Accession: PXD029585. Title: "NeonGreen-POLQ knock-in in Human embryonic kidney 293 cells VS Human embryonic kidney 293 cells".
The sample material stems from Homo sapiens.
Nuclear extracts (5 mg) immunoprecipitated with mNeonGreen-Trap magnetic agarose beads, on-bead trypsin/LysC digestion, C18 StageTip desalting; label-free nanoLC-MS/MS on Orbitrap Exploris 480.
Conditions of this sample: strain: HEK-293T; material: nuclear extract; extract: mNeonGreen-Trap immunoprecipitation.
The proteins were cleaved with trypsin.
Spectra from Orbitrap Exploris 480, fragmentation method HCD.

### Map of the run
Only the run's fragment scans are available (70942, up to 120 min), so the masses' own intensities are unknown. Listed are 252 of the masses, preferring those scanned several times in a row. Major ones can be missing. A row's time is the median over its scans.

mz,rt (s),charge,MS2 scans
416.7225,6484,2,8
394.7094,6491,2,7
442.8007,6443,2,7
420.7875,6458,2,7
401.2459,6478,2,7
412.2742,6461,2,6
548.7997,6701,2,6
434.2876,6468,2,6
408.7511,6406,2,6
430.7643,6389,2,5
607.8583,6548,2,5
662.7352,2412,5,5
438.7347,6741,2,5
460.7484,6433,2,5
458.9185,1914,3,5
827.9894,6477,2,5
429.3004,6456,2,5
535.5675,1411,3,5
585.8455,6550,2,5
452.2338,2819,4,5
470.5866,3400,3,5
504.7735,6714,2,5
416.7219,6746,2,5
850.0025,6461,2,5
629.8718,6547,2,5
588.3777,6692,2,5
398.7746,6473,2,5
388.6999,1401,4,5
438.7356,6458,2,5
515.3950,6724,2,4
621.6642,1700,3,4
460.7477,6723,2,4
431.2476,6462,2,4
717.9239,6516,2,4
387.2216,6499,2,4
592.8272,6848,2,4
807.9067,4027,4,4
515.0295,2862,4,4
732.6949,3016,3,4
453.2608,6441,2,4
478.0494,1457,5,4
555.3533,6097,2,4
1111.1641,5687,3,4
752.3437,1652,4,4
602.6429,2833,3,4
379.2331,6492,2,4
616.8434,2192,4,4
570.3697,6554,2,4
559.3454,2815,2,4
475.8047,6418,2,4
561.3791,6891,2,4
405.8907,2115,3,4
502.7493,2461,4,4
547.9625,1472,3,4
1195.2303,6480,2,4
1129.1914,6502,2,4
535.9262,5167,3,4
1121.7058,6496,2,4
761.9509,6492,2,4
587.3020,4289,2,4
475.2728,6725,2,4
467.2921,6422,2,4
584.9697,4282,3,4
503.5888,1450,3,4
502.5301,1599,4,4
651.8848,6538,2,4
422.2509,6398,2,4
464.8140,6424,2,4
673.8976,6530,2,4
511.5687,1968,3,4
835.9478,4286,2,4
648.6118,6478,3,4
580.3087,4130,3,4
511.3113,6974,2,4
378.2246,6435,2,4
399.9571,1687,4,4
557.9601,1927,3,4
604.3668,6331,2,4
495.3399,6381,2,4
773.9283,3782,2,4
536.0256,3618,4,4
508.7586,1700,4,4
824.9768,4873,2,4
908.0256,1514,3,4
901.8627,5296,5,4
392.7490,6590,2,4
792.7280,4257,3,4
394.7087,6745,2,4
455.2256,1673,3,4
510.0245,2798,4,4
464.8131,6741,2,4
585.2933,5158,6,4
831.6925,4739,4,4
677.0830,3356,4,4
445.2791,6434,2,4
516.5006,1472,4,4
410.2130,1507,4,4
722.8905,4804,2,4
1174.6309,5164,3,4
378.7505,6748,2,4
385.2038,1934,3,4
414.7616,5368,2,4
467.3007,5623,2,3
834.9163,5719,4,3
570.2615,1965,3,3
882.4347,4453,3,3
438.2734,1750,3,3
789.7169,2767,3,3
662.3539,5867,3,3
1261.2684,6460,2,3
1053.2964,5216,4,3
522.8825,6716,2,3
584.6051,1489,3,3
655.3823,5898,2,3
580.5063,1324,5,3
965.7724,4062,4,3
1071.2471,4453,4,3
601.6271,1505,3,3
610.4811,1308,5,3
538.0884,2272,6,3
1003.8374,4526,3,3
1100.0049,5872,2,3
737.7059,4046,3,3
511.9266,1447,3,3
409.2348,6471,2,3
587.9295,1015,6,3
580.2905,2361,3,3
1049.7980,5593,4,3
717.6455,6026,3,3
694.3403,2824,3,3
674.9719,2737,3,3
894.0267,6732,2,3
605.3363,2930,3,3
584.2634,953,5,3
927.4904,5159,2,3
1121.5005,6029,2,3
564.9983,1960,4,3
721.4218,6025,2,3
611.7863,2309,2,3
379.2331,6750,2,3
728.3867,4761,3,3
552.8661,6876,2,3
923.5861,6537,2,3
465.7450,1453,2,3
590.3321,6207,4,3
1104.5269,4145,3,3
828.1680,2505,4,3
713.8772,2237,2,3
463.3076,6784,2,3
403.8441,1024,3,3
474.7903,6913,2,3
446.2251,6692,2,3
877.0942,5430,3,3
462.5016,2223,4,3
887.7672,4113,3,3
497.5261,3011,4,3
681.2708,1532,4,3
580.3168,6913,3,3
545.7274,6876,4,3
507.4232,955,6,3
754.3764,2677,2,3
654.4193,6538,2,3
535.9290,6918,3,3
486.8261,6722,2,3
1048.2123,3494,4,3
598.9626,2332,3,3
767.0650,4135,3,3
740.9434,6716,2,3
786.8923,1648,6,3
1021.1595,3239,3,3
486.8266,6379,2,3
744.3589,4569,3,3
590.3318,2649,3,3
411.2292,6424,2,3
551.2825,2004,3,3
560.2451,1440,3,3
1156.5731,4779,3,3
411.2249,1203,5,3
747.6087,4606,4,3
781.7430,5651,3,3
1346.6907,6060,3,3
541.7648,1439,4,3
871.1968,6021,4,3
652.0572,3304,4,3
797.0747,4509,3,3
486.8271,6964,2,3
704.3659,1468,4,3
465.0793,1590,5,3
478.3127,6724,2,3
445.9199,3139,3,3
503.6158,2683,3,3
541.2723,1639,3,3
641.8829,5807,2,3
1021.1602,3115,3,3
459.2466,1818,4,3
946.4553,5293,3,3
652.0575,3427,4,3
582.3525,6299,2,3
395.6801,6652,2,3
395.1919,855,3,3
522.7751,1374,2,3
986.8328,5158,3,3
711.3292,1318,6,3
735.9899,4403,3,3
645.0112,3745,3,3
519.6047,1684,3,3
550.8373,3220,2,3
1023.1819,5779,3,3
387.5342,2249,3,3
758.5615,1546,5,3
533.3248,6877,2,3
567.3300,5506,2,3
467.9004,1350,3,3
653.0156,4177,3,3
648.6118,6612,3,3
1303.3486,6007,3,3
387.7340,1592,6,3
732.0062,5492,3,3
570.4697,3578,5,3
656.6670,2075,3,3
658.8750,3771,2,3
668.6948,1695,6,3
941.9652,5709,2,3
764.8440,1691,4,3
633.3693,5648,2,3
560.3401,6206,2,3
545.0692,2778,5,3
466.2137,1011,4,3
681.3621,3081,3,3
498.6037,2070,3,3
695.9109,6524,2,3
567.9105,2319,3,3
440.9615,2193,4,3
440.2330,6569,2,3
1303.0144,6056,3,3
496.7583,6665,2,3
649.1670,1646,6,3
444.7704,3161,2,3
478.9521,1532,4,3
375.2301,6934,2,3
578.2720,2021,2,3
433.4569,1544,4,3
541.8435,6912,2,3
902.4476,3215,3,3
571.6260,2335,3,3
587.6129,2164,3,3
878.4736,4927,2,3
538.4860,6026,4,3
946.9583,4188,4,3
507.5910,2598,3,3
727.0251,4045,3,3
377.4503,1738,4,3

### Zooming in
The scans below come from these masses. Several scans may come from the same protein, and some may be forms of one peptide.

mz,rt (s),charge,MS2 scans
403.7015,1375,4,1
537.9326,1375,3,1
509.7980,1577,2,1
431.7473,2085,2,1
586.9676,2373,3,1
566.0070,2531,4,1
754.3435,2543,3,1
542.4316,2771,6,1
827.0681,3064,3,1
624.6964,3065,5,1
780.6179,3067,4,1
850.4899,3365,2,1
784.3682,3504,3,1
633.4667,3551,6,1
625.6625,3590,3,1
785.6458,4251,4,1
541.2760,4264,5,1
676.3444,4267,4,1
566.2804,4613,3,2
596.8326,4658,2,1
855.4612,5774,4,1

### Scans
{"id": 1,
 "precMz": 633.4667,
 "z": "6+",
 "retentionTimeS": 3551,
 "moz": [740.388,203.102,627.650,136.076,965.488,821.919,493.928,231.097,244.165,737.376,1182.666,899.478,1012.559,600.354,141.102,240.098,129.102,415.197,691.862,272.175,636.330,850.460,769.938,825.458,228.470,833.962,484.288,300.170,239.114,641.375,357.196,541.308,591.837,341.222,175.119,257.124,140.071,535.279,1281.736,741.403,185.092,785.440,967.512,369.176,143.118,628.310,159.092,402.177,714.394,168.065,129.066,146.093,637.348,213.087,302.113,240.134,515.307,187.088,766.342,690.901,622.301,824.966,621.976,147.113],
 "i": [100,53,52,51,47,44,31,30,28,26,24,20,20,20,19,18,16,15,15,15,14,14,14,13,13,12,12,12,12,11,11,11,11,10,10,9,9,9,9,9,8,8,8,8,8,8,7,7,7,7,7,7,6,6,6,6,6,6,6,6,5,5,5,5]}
Marked peaks:
147.11,y1
244.17,y2
341.22,y3
766.34,b6
129.10,y1-H2O
136.08,imm Y
Putative peptide: VKDEYMVAEYAVEMPHSSVGGSHLEDASGEIHPPK
Conf.: 60%
Other contenders: something else, 40%
From: Zinc finger protein 148 (ZNF148, Q9UQR1), if the peptide is right
Another precursor seems to contribute: LWDLTTGTTTR, charge 2, m/z 632.83; its peaks: y1 175.12, b2 300.17, b3 415.20, y5 535.28, y6 636.33, y7 737.38, y8 850.46, y9 965.49

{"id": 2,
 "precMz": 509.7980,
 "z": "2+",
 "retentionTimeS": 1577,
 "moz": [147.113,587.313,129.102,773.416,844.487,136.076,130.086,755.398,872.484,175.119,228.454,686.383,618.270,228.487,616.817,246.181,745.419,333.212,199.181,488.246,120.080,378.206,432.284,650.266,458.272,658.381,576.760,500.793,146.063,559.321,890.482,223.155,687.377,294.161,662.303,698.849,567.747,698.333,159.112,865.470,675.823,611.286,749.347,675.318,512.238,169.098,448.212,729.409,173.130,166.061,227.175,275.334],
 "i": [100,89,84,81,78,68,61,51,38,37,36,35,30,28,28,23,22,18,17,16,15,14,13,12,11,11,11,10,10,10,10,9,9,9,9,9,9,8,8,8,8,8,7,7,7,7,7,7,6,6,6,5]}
Marked peaks:
147.11,y1
246.18,y2
333.21,y3
432.28,y4
458.27,b4
587.31,b5
294.16,b5++
686.38,b6
773.42,b7
872.48,b8
129.10,y1-H2O
130.09,y1-NH3
755.40,b7-H2O
378.21,b7-H2O++
559.32,a5
745.42,a7
844.49,a8
500.79,parent-H2O++
Putative peptide: RTSIEVSVK
Conf.: 99%
From: POU domain, class 3, transcription factor 2 (POU3F2, P20265) (or a close relative)

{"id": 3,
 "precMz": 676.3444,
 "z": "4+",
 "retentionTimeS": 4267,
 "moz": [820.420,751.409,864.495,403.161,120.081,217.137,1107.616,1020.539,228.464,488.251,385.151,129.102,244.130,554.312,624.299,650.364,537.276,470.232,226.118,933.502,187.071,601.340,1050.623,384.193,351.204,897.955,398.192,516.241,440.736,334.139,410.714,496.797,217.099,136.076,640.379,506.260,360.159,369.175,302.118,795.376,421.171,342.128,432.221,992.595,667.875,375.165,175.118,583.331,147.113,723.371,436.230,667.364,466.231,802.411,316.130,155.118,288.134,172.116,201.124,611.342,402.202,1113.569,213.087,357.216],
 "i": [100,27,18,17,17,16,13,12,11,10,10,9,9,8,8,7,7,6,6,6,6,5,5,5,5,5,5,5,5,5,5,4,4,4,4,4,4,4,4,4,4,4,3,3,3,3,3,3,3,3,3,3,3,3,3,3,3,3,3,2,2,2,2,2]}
Marked peaks:
147.11,y1
1113.57,y9
897.96,y15++
795.38,b7
398.19,b7++
129.10,y1-H2O
136.08,imm Y
Putative peptide: SNHDKNVIPDEVLQTLLDHYSHK
Conf.: 60%
Other contenders: something else, 40%
From: Zinc finger protein 148 (ZNF148, Q9UQR1), if the peptide is right

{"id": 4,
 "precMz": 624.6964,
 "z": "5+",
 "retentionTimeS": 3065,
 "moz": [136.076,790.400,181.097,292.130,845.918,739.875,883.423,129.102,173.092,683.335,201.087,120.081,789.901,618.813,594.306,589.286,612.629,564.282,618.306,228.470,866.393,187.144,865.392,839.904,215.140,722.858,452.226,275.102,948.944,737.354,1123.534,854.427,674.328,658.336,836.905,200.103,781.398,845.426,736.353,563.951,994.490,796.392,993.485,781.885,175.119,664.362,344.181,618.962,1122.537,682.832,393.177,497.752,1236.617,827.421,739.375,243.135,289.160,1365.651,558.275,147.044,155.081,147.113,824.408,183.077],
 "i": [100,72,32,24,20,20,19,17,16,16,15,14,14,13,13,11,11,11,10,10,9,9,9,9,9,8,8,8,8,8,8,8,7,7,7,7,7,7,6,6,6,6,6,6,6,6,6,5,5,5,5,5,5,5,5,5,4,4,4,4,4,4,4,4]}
Marked peaks:
175.12,y1
594.31,y10++
658.34,y11++
722.86,y12++
796.39,y13++
839.90,y14++
883.42,y15++
589.29,y15+++
948.94,y16++
201.09,b2
183.08,b2-H2O
173.09,a2
120.08,imm F
136.08,imm Y
Putative peptide: AEAQPVHQAYQMSSFEQPFRAPYHGSR
Conf.: 90%
From: Zinc finger protein 148 (ZNF148, Q9UQR1)
Another precursor seems to contribute: YQTLELEKEFHYNR, charge 3, m/z 623.98; its peaks: y2 289.16, b2 292.13, b3 393.18, y3 452.23, y5 736.35, y6 865.39, y7 993.49, y8 1122.54

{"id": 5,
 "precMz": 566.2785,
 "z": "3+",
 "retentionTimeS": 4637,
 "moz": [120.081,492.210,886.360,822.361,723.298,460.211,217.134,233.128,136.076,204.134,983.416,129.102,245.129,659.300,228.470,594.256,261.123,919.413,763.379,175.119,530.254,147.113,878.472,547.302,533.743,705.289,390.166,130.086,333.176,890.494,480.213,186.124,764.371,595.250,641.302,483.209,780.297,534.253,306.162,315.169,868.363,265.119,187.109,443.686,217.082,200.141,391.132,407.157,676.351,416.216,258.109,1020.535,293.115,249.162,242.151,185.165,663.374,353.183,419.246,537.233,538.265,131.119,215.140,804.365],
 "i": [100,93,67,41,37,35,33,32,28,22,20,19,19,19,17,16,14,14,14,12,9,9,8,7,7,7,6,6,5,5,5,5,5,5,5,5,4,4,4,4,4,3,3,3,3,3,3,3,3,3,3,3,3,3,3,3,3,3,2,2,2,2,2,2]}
Marked peaks:
175.12,y1
306.16,y2
419.25,y3
547.30,y4
676.35,y5
763.38,y6
258.11,b2
353.18,b3-H2O
120.08,imm F
Putative peptide: QEITFTDVSEQLMR
Conf.: 99%
From: Zinc finger protein 148 (ZNF148, Q9UQR1)

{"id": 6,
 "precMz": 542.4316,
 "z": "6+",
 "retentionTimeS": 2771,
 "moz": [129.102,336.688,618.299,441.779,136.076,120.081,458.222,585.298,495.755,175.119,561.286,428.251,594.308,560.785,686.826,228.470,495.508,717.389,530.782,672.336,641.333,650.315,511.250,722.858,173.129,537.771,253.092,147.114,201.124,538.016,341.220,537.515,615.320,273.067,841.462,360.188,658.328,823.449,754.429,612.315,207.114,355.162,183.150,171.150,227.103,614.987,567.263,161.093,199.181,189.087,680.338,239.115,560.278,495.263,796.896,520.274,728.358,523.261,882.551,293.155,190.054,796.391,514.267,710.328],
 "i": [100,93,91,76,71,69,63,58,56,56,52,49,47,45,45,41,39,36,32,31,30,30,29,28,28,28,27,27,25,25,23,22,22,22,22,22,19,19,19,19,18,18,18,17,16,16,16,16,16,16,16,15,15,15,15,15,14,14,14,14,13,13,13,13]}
Marked peaks:
175.12,y1
594.31,y10++
722.86,y12++
796.39,y13++
560.28,y14+++
495.26,b9++
530.78,b10++
612.32,b11++
585.30,y10-H2O++
511.25,b5-NH3
650.32,parent^5
355.16,internal-EQP
120.08,imm F
136.08,imm Y
796.90,y13++ iso1
Putative peptide: KAEAQPVHQAYQMSSFEQPFRAPYHGSR as its M+2 isotope
Conf.: 90%
From: Zinc finger protein 148 (ZNF148, Q9UQR1)

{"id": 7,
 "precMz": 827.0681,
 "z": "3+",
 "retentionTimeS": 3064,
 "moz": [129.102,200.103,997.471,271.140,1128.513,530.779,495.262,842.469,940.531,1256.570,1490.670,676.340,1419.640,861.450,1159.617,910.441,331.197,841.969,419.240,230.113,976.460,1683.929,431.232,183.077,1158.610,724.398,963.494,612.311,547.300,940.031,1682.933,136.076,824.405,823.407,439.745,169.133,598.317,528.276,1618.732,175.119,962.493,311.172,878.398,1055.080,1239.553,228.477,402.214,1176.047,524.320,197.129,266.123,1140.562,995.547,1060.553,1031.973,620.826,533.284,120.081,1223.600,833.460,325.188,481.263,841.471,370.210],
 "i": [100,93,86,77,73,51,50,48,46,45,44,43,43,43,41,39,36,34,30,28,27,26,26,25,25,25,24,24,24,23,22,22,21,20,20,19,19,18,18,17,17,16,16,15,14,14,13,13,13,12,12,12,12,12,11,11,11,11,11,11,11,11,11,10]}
Marked peaks:
175.12,y1
419.24,y3
547.30,y4
676.34,y5
823.41,y6
910.44,y7
997.47,y8
1128.51,y9
1256.57,y10
1419.64,y11
1490.67,y12
1618.73,y13
878.40,y14++
976.46,y16++
1176.05,y20++
528.28,b5
724.40,b7
861.45,b8
431.23,b8++
495.26,b9++
1060.55,b10
530.78,b10++
612.31,b11++
402.21,y3-NH3
1239.55,y10-NH3
1031.97,y17-NH3++
311.17,b3-H2O
833.46,a8
169.13,internal-PV-CO
197.13,internal-PV
266.12,internal-HQ
325.19,internal-QPV
533.28,internal-PVHQA
120.08,imm F
136.08,imm Y
824.41,y6 iso1
Putative peptide: KAEAQPVHQAYQMSSFEQPFR
Conf.: 99%
From: Zinc finger protein 148 (ZNF148, Q9UQR1)
Another precursor seems to contribute: AQAVTQPVPLANKPVPAQSTFPSK, charge 3, m/z 826.13; its peaks: b2 200.10, b3 271.14, y3 331.20, b4 370.21, y9 962.49, y11 1158.61

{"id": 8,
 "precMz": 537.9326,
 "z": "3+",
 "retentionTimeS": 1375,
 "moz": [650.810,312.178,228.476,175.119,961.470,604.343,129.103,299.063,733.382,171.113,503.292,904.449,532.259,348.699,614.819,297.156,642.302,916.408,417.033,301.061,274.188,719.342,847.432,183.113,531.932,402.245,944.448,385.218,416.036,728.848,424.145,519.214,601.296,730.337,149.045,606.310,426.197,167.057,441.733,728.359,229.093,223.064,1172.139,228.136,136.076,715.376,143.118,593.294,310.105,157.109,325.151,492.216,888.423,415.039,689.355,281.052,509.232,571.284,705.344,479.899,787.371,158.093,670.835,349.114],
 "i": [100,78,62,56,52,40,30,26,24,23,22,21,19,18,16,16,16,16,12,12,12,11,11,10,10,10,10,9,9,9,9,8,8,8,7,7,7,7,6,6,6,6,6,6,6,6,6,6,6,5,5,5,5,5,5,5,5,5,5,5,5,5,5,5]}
Marked peaks:
175.12,y1
312.18,y2
348.70,y5++
441.73,y7++
670.84,y11++
601.30,b5
730.34,b6
787.37,b7
916.41,b8
593.29,b10++
650.81,b11++
719.34,b12++
157.11,y1-H2O
158.09,y1-NH3
642.30,b11-NH3++
531.93,parent-H2O+++
532.26,parent-NH3+++
385.22,internal-LRD
Putative peptide: RDSLEEGELRDHR
Conf.: 99%
From: Cyclin-dependent kinase 11B (CDK11B, P21127)

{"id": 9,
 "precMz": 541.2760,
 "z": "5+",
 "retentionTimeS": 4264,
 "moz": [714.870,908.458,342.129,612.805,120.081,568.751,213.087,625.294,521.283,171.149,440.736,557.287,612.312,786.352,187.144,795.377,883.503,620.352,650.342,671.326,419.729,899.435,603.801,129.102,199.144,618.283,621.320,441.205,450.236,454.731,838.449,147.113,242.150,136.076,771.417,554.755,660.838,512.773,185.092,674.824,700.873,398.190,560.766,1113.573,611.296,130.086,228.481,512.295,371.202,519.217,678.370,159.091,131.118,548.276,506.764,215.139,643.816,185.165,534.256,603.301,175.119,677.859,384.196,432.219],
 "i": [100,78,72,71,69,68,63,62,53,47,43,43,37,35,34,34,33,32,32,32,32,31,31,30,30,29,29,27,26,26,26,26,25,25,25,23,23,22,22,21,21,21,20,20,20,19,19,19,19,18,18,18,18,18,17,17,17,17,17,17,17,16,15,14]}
Marked peaks:
147.11,y1
371.20,y3
671.33,y5
786.35,y6
899.44,y7
506.76,y8++
1113.57,y9
557.29,y9++
621.32,y10++
677.86,y11++
795.38,b7
398.19,b7++
908.46,b8
454.73,b8++
625.29,b11++
674.82,b12++
129.10,y1-H2O
130.09,y1-NH3
612.31,y10-H2O++
612.81,y10-NH3++
342.13,internal-PDE
136.08,imm Y
Putative peptide: SNHDKNVIPDEVLQTLLDHYSHK
Conf.: 99%
From: Zinc finger protein 148 (ZNF148, Q9UQR1)

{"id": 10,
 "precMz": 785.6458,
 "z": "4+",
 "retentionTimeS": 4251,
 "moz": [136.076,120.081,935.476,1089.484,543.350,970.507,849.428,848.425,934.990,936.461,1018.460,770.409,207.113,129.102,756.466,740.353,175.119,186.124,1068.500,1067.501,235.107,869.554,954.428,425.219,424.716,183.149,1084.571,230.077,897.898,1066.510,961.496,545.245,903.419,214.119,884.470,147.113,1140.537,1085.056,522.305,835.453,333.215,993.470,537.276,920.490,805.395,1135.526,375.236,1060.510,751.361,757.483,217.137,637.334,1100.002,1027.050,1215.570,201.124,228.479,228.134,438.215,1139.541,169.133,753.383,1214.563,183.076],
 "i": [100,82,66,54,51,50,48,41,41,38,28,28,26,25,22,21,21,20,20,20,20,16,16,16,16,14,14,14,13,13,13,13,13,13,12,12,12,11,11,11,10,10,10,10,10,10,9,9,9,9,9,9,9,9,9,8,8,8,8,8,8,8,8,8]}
Marked peaks:
147.11,y1
333.22,y3
543.35,y5
756.47,y7
869.55,y8
884.47,y23+++
970.51,y25+++
230.08,b2
897.90,b15++
954.43,b16++
1018.46,b17++
1100.00,b18++
1135.53,b19++
129.10,y1-H2O
136.08,imm Y
Putative peptide: NDEEQMETHERLPQGLQYALNVPISVK as its M+1 isotope
Conf.: 90%
From: Zinc finger protein 148 (ZNF148, Q9UQR1)

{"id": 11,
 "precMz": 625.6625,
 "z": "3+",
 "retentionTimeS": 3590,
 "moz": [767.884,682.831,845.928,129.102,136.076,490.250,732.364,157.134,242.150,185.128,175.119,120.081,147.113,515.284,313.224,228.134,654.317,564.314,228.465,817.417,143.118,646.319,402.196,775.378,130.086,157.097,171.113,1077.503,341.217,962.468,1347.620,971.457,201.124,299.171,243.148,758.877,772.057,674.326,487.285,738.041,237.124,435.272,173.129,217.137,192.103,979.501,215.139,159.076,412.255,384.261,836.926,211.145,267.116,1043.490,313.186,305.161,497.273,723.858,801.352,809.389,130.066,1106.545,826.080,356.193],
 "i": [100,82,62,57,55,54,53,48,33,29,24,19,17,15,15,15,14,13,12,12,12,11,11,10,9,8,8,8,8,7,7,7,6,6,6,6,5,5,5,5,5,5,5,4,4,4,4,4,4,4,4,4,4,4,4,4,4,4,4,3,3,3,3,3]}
Marked peaks:
175.12,y1
435.27,y3
564.31,y4
979.50,y8
490.25,y8++
654.32,y12++
682.83,y13++
732.36,y14++
767.88,y15++
817.42,y16++
845.93,y17++
185.13,b2
242.15,b3
341.22,b4
412.26,b5
305.16,y2-NH3
962.47,y8-NH3
1077.50,y9-NH3
1347.62,y13-NH3
723.86,y14-NH3++
758.88,y15-H2O++
836.93,y17-H2O++
157.13,a2
313.22,a4
384.26,a5
129.10,internal-GV-CO
143.12,internal-LG-CO
157.10,internal-GV
171.11,internal-LG
228.13,internal-GVA
120.08,imm F
Putative peptide: ALGVAVGGGVDGSRDELFR
Conf.: 99%
From: Syntaxin-18 (STX18, Q9P2W9)

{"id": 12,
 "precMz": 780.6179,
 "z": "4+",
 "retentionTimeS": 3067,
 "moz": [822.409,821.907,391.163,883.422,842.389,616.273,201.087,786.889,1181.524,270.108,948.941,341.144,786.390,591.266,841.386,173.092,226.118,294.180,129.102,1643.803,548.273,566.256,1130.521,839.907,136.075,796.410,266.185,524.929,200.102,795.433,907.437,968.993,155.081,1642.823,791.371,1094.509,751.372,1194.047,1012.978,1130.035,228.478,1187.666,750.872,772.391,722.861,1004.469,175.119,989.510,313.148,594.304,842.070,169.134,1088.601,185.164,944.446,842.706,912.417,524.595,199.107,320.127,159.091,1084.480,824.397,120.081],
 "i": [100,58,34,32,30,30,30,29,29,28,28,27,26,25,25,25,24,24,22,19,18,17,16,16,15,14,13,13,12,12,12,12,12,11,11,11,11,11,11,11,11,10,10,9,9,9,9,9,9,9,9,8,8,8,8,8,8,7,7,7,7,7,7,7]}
Same neutral mass as scan 4, in a different charge state and at about the same time. Recurring here: that scan's b2, y1, y10++, y12++, y14++, y15++ and y16++.
Marked peaks:
175.12,y1
594.30,y10++
722.86,y12++
839.91,y14++
883.42,y15++
948.94,y16++
1012.98,y17++
1094.51,y18++
1130.04,y19++
1194.05,y20++
842.07,y21+++
907.44,y23+++
201.09,b2
548.27,b10++
1004.47,y17-NH3++
173.09,a2
120.08,imm F
136.08,imm Y
Putative peptide: AEAQPVHQAYQMSSFEQPFRAPYHGSR
Conf.: 99%
From: Zinc finger protein 148 (ZNF148, Q9UQR1)

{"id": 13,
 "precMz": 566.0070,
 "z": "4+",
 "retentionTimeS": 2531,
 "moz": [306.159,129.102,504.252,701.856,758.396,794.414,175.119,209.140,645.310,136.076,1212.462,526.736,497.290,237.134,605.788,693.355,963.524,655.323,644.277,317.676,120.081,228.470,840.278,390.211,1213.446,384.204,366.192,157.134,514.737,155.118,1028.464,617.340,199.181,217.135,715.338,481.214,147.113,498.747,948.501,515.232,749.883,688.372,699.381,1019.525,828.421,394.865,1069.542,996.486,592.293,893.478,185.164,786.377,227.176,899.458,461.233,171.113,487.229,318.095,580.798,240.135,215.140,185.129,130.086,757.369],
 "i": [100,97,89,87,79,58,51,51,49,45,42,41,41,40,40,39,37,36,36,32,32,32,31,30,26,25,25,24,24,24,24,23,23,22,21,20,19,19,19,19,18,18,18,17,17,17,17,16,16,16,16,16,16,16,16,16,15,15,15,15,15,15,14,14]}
Marked peaks:
175.12,y1
840.28,y7
1212.46,y10
237.13,b2
384.20,b3
497.29,b4
317.68,b5++
461.23,b8++
366.19,b3-H2O
209.14,a2
120.08,imm F
Putative peptide: HVFIHTGEKPFQCSQCD[Dehydrated]M[Oxidation]R
Conf.: 20%
Other contenders: HVFIHTGEKPFQCS[Dehydrated]QCDM[Oxidation]R, 20%; something else, 60%
From: Zinc finger protein 148 (ZNF148, Q9UQR1), if the peptide is right

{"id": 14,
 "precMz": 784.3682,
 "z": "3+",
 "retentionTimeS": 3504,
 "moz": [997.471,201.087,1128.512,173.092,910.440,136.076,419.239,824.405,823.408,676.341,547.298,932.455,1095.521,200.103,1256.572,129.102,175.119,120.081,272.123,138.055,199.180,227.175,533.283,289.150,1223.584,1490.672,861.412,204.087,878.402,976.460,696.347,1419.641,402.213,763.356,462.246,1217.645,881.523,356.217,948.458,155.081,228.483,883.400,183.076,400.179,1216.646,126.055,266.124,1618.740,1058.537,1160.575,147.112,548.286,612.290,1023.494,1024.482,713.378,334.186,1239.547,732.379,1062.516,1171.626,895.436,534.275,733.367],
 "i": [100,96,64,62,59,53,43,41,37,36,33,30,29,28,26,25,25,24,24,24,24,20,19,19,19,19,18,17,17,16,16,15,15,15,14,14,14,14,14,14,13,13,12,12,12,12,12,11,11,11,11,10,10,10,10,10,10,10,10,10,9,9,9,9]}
Against scan 7, this peptide measures about 128.10 Da lighter. The peaks in common include that scan's y8, y9, y10, y11, y12, y13, y14++ and y16++. Shifted by that mass: that scan's b5 to 400.18 (b4 here), b8 to 733.37 (b7 here), b10 to 932.46 (b9 here).
Marked peaks:
175.12,y1
419.24,y3
547.30,y4
676.34,y5
823.41,y6
910.44,y7
997.47,y8
1128.51,y9
1256.57,y10
1419.64,y11
1490.67,y12
1618.74,y13
878.40,y14++
976.46,y16++
201.09,b2
272.12,b3
400.18,b4
733.37,b7
861.41,b8
932.46,b9
1095.52,b10
1223.58,b11
612.29,b11++
402.21,y3-NH3
1239.55,y10-NH3
183.08,b2-H2O
173.09,a2
200.10,internal-AQ
266.12,internal-HQ
334.19,internal-PVH
462.25,internal-QPVH
533.28,internal-PVHQA
696.35,internal-PVHQAY
120.08,imm F
136.08,imm Y
Putative peptide: AEAQPVHQAYQMSSFEQPFR
Conf.: 99%
From: Zinc finger protein 148 (ZNF148, Q9UQR1)

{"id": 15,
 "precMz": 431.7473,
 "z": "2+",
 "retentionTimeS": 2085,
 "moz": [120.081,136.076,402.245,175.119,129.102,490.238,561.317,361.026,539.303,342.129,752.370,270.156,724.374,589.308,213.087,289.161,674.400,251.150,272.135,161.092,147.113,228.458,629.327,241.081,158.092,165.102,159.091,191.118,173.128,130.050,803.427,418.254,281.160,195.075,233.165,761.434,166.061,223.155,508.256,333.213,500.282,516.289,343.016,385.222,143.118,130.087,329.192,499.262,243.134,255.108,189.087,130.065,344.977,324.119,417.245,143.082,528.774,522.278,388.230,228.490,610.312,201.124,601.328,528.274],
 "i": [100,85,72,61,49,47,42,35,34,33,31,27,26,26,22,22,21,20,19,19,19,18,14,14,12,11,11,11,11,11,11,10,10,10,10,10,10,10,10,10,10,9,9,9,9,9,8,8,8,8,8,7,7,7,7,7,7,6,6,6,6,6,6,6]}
Marked peaks:
147.11,y1
333.21,y3
561.32,y5
674.40,y6
761.43,y7
189.09,b2
129.10,y1-H2O
130.09,y1-NH3
329.19,y6-NH3++
161.09,a2
Putative peptide: TSIEVSVK
Conf.: 90%
From: POU domain, class 3, transcription factor 2 (POU3F2, P20265) (or a close relative)
Another precursor seems to contribute: AFRDVYHLNR, charge 3, m/z 430.89; its peaks: y1 175.12, y2 289.16, y3 402.25, b4 490.24, y4 539.30, b5 589.31, b6 752.37

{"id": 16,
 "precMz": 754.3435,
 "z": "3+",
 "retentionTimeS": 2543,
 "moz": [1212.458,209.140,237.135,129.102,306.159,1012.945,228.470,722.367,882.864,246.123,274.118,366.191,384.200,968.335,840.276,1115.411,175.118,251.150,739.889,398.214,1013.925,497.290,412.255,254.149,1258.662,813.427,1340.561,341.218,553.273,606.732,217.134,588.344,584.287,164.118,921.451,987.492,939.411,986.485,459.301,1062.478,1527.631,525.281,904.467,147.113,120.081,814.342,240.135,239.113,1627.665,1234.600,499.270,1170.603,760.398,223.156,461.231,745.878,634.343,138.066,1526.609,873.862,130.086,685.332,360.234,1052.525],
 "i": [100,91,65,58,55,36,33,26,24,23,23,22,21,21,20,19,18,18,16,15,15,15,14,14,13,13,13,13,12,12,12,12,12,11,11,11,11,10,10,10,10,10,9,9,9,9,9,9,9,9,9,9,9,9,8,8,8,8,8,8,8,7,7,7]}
Marked peaks:
175.12,y1
840.28,y7
968.34,y8
1115.41,y9
1212.46,y10
606.73,y10++
1340.56,y11
1526.61,y13
1627.67,y14
814.34,y14++
882.86,y15++
939.41,y16++
1012.95,y17++
1062.48,y18++
237.14,b2
384.20,b3
497.29,b4
634.34,b5
921.45,b8
461.23,b8++
525.28,b9++
873.86,y15-H2O++
366.19,b3-H2O
209.14,a2
223.16,internal-IH-CO
239.11,internal-HT
251.15,internal-IH
499.27,internal-FIHT
120.08,imm F
Putative peptide: HVFIHTGEKPFQCSQCD[Dehydrated]M[Oxidation]R
Conf.: 45%
Other contenders: HVFIHTGEKPFQCS[Dehydrated]QCDM[Oxidation]R, 40%; something else, 15%
From: Zinc finger protein 148 (ZNF148, Q9UQR1)

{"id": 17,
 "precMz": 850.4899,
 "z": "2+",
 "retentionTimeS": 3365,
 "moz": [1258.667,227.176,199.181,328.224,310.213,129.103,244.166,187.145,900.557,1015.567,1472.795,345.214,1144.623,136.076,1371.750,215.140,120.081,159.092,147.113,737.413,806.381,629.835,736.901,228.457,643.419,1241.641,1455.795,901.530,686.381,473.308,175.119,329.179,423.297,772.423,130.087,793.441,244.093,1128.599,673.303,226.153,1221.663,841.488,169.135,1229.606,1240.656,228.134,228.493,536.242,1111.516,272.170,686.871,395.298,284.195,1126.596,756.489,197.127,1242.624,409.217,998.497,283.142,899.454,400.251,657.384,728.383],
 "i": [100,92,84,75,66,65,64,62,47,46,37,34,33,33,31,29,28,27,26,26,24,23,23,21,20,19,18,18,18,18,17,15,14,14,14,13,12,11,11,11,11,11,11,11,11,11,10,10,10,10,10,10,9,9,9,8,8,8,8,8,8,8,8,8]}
Marked peaks:
147.11,y1
244.17,y2
345.21,y3
473.31,y4
643.42,y6
756.49,y7
900.56,y9
1015.57,y10
1144.62,y11
1258.67,y12
629.84,y12++
1371.75,y13
686.38,y13++
1472.80,y14
736.90,y14++
793.44,y15++
227.18,b2
328.22,b3
1455.80,b14
129.10,y1-H2O
130.09,y1-NH3
1126.60,y11-H2O
1240.66,y12-H2O
1241.64,y12-NH3
728.38,y14-NH3++
310.21,b3-H2O
423.30,b4-H2O
199.18,a2
187.15,internal-LT-CO
197.13,internal-LT-H2O
215.14,internal-LT
228.13,internal-IN
244.09,internal-NE
284.20,internal-LGL
Putative peptide: ILTINEDGSLGLKTPK as its M+1 isotope
Conf.: 99%
From: Zinc finger protein 148 (ZNF148, Q9UQR1)

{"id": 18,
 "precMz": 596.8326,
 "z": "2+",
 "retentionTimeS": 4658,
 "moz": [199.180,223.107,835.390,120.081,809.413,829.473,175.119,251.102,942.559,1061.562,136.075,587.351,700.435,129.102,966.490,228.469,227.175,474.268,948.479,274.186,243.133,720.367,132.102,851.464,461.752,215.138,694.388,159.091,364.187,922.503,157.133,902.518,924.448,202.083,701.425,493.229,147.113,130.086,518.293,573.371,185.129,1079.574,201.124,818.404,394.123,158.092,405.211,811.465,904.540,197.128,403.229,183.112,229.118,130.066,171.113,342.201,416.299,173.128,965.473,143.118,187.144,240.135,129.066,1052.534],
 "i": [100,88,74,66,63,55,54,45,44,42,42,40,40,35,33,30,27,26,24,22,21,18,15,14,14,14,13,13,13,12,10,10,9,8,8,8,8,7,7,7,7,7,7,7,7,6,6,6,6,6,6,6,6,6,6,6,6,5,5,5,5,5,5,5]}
Marked peaks:
175.12,y1
274.19,y2
403.23,y3
474.27,y4
587.35,y5
700.44,y6
829.47,y7
942.56,y8
251.10,b2
364.19,b3
493.23,b4
158.09,y1-NH3
811.47,y7-H2O
223.11,a2
136.08,imm Y
Putative peptide: SYLEILAEVR
Conf.: 99%
From: U11/U12 small nuclear ribonucleoprotein 48 kDa protein (SNRNP48, Q6IEG0)

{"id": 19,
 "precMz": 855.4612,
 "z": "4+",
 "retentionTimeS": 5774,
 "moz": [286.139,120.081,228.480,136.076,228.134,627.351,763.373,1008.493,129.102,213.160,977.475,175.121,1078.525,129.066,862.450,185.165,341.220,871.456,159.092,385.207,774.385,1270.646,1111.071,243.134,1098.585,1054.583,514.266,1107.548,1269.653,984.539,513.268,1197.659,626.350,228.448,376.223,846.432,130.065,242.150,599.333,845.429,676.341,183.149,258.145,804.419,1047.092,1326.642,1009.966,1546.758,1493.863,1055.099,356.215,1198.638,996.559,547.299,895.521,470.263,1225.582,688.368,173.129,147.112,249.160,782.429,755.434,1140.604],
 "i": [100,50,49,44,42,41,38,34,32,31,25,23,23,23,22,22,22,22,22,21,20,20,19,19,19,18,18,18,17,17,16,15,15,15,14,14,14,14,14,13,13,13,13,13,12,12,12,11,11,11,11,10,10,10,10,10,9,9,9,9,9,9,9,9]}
Marked peaks:
175.12,y1
547.30,y4
676.34,y5
763.37,y6
862.45,y7
977.48,y8
1078.53,y9
1225.58,y10
1326.64,y11
1111.07,y19++
871.46,b8
984.54,b9
1098.59,b10
1197.66,b11
845.43,y7-NH3
782.43,b7-H2O
183.15,a2
120.08,imm F
136.08,imm Y
846.43,y7-NH3 iso1
Putative peptide: LPQGLQYALNVPISVKQEITFTDVSEQLMR as its M+1 isotope
Conf.: 90%
From: Zinc finger protein 148 (ZNF148, Q9UQR1)

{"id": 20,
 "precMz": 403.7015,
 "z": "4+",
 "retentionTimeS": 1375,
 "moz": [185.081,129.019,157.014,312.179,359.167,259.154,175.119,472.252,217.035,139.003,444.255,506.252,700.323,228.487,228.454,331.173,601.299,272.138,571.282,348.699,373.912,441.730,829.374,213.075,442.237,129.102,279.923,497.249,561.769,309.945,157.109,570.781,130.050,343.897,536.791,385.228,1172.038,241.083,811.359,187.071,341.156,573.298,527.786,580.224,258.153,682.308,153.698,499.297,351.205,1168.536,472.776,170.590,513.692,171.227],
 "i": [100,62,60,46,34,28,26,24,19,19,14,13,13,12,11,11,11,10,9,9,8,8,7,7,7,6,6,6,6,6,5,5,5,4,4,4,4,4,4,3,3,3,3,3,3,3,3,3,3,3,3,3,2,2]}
Same neutral mass as scan 8, in a different charge state and at about the same time. The peaks in common include that scan's b5, y1, y2, y5++ and y7++.
Marked peaks:
175.12,y1
312.18,y2
348.70,y5++
441.73,y7++
506.25,y8++
570.78,y9++
272.14,b2
359.17,b3
472.25,b4
601.30,b5
157.11,y1-H2O
497.25,y8-H2O++
561.77,y9-H2O++
341.16,b3-H2O
331.17,a3
444.26,a4
573.30,a5
Putative peptide: RDSLEEGELRDHR
Conf.: 99%
From: Cyclin-dependent kinase 11B (CDK11B, P21127)

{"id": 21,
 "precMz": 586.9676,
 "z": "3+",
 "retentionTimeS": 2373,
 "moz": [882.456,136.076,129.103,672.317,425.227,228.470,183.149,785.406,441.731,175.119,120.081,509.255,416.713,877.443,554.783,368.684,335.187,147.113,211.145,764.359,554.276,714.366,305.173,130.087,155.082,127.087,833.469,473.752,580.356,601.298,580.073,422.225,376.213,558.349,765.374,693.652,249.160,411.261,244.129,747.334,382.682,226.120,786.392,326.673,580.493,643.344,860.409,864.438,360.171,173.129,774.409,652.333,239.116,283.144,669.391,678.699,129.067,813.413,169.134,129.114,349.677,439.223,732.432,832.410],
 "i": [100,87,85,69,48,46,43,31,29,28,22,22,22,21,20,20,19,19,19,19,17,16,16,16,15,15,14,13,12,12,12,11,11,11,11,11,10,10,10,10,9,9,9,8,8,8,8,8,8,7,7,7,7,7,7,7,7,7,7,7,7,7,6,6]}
Marked peaks:
147.11,y1
335.19,y3
422.23,y4
509.26,y5
672.32,y6
785.41,y7
882.46,y8
441.73,y8++
244.13,b2
601.30,b5
764.36,b6
382.68,b6++
877.44,b7
439.22,b7++
129.10,y1-H2O
130.09,y1-NH3
864.44,y8-H2O
226.12,b2-H2O
747.33,b6-NH3
860.41,b7-NH3
183.15,internal-LP-CO
211.15,internal-LP
136.08,imm Y
Putative peptide: KDKNDYLPLYSSSTK
Conf.: 99%
From: Zinc finger protein 148 (ZNF148, Q9UQR1)

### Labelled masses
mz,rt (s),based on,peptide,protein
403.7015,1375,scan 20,RDSLEEGELRDHR,CDK11B
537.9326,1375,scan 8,RDSLEEGELRDHR,CDK11B
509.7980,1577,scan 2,RTSIEVSVK,POU3F2 (or a close relative)
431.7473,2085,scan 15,TSIEVSVK,POU3F2 (or a close relative)
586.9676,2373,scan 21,KDKNDYLPLYSSSTK,ZNF148
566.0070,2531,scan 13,HVFIHTGEKPFQCSQCD[Dehydrated]M[Oxidation]R (only a guess),"ZNF148, if the peptide is right"
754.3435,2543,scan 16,HVFIHTGEKPFQCSQCD[Dehydrated]M[Oxidation]R (site uncertain),ZNF148
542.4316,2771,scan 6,KAEAQPVHQAYQMSSFEQPFRAPYHGSR as its M+2 isotope,ZNF148
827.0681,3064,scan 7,KAEAQPVHQAYQMSSFEQPFR,ZNF148
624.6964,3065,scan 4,AEAQPVHQAYQMSSFEQPFRAPYHGSR,ZNF148
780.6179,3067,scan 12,AEAQPVHQAYQMSSFEQPFRAPYHGSR,ZNF148
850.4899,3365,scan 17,ILTINEDGSLGLKTPK as its M+1 isotope,ZNF148
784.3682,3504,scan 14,AEAQPVHQAYQMSSFEQPFR,ZNF148
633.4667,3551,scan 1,VKDEYMVAEYAVEMPHSSVGGSHLEDASGEIHPPK (uncertain),"ZNF148, if the peptide is right"
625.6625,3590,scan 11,ALGVAVGGGVDGSRDELFR,STX18
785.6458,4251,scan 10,NDEEQMETHERLPQGLQYALNVPISVK as its M+1 isotope,ZNF148
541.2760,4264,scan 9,SNHDKNVIPDEVLQTLLDHYSHK,ZNF148
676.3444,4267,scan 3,SNHDKNVIPDEVLQTLLDHYSHK (uncertain),"ZNF148, if the peptide is right"
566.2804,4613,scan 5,QEITFTDVSEQLMR,ZNF148
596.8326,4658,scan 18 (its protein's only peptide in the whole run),SYLEILAEVR,SNRNP48 (rests on one peptide)
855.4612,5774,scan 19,LPQGLQYALNVPISVKQEITFTDVSEQLMR as its M+1 isotope,ZNF148

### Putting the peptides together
- Scans 2 and 15: 2 peptides of POU domain, class 3, transcription factor 2 (POU3F2, P20265). These scans cover residues 358-366 of its 443 residues. Each could also come from a close relative.
- Scans 4, 5, 6, 7, 9, 10, 12, 14, 16, 17, 19 and 21: 11 peptides of Zinc finger protein 148 (ZNF148, Q9UQR1). These scans cover residues 89-129, 154-169, 189-207, 340-354, 529-551 and 714-741 of its 794 residues. Scans 1, 3 and 13 may belong here too.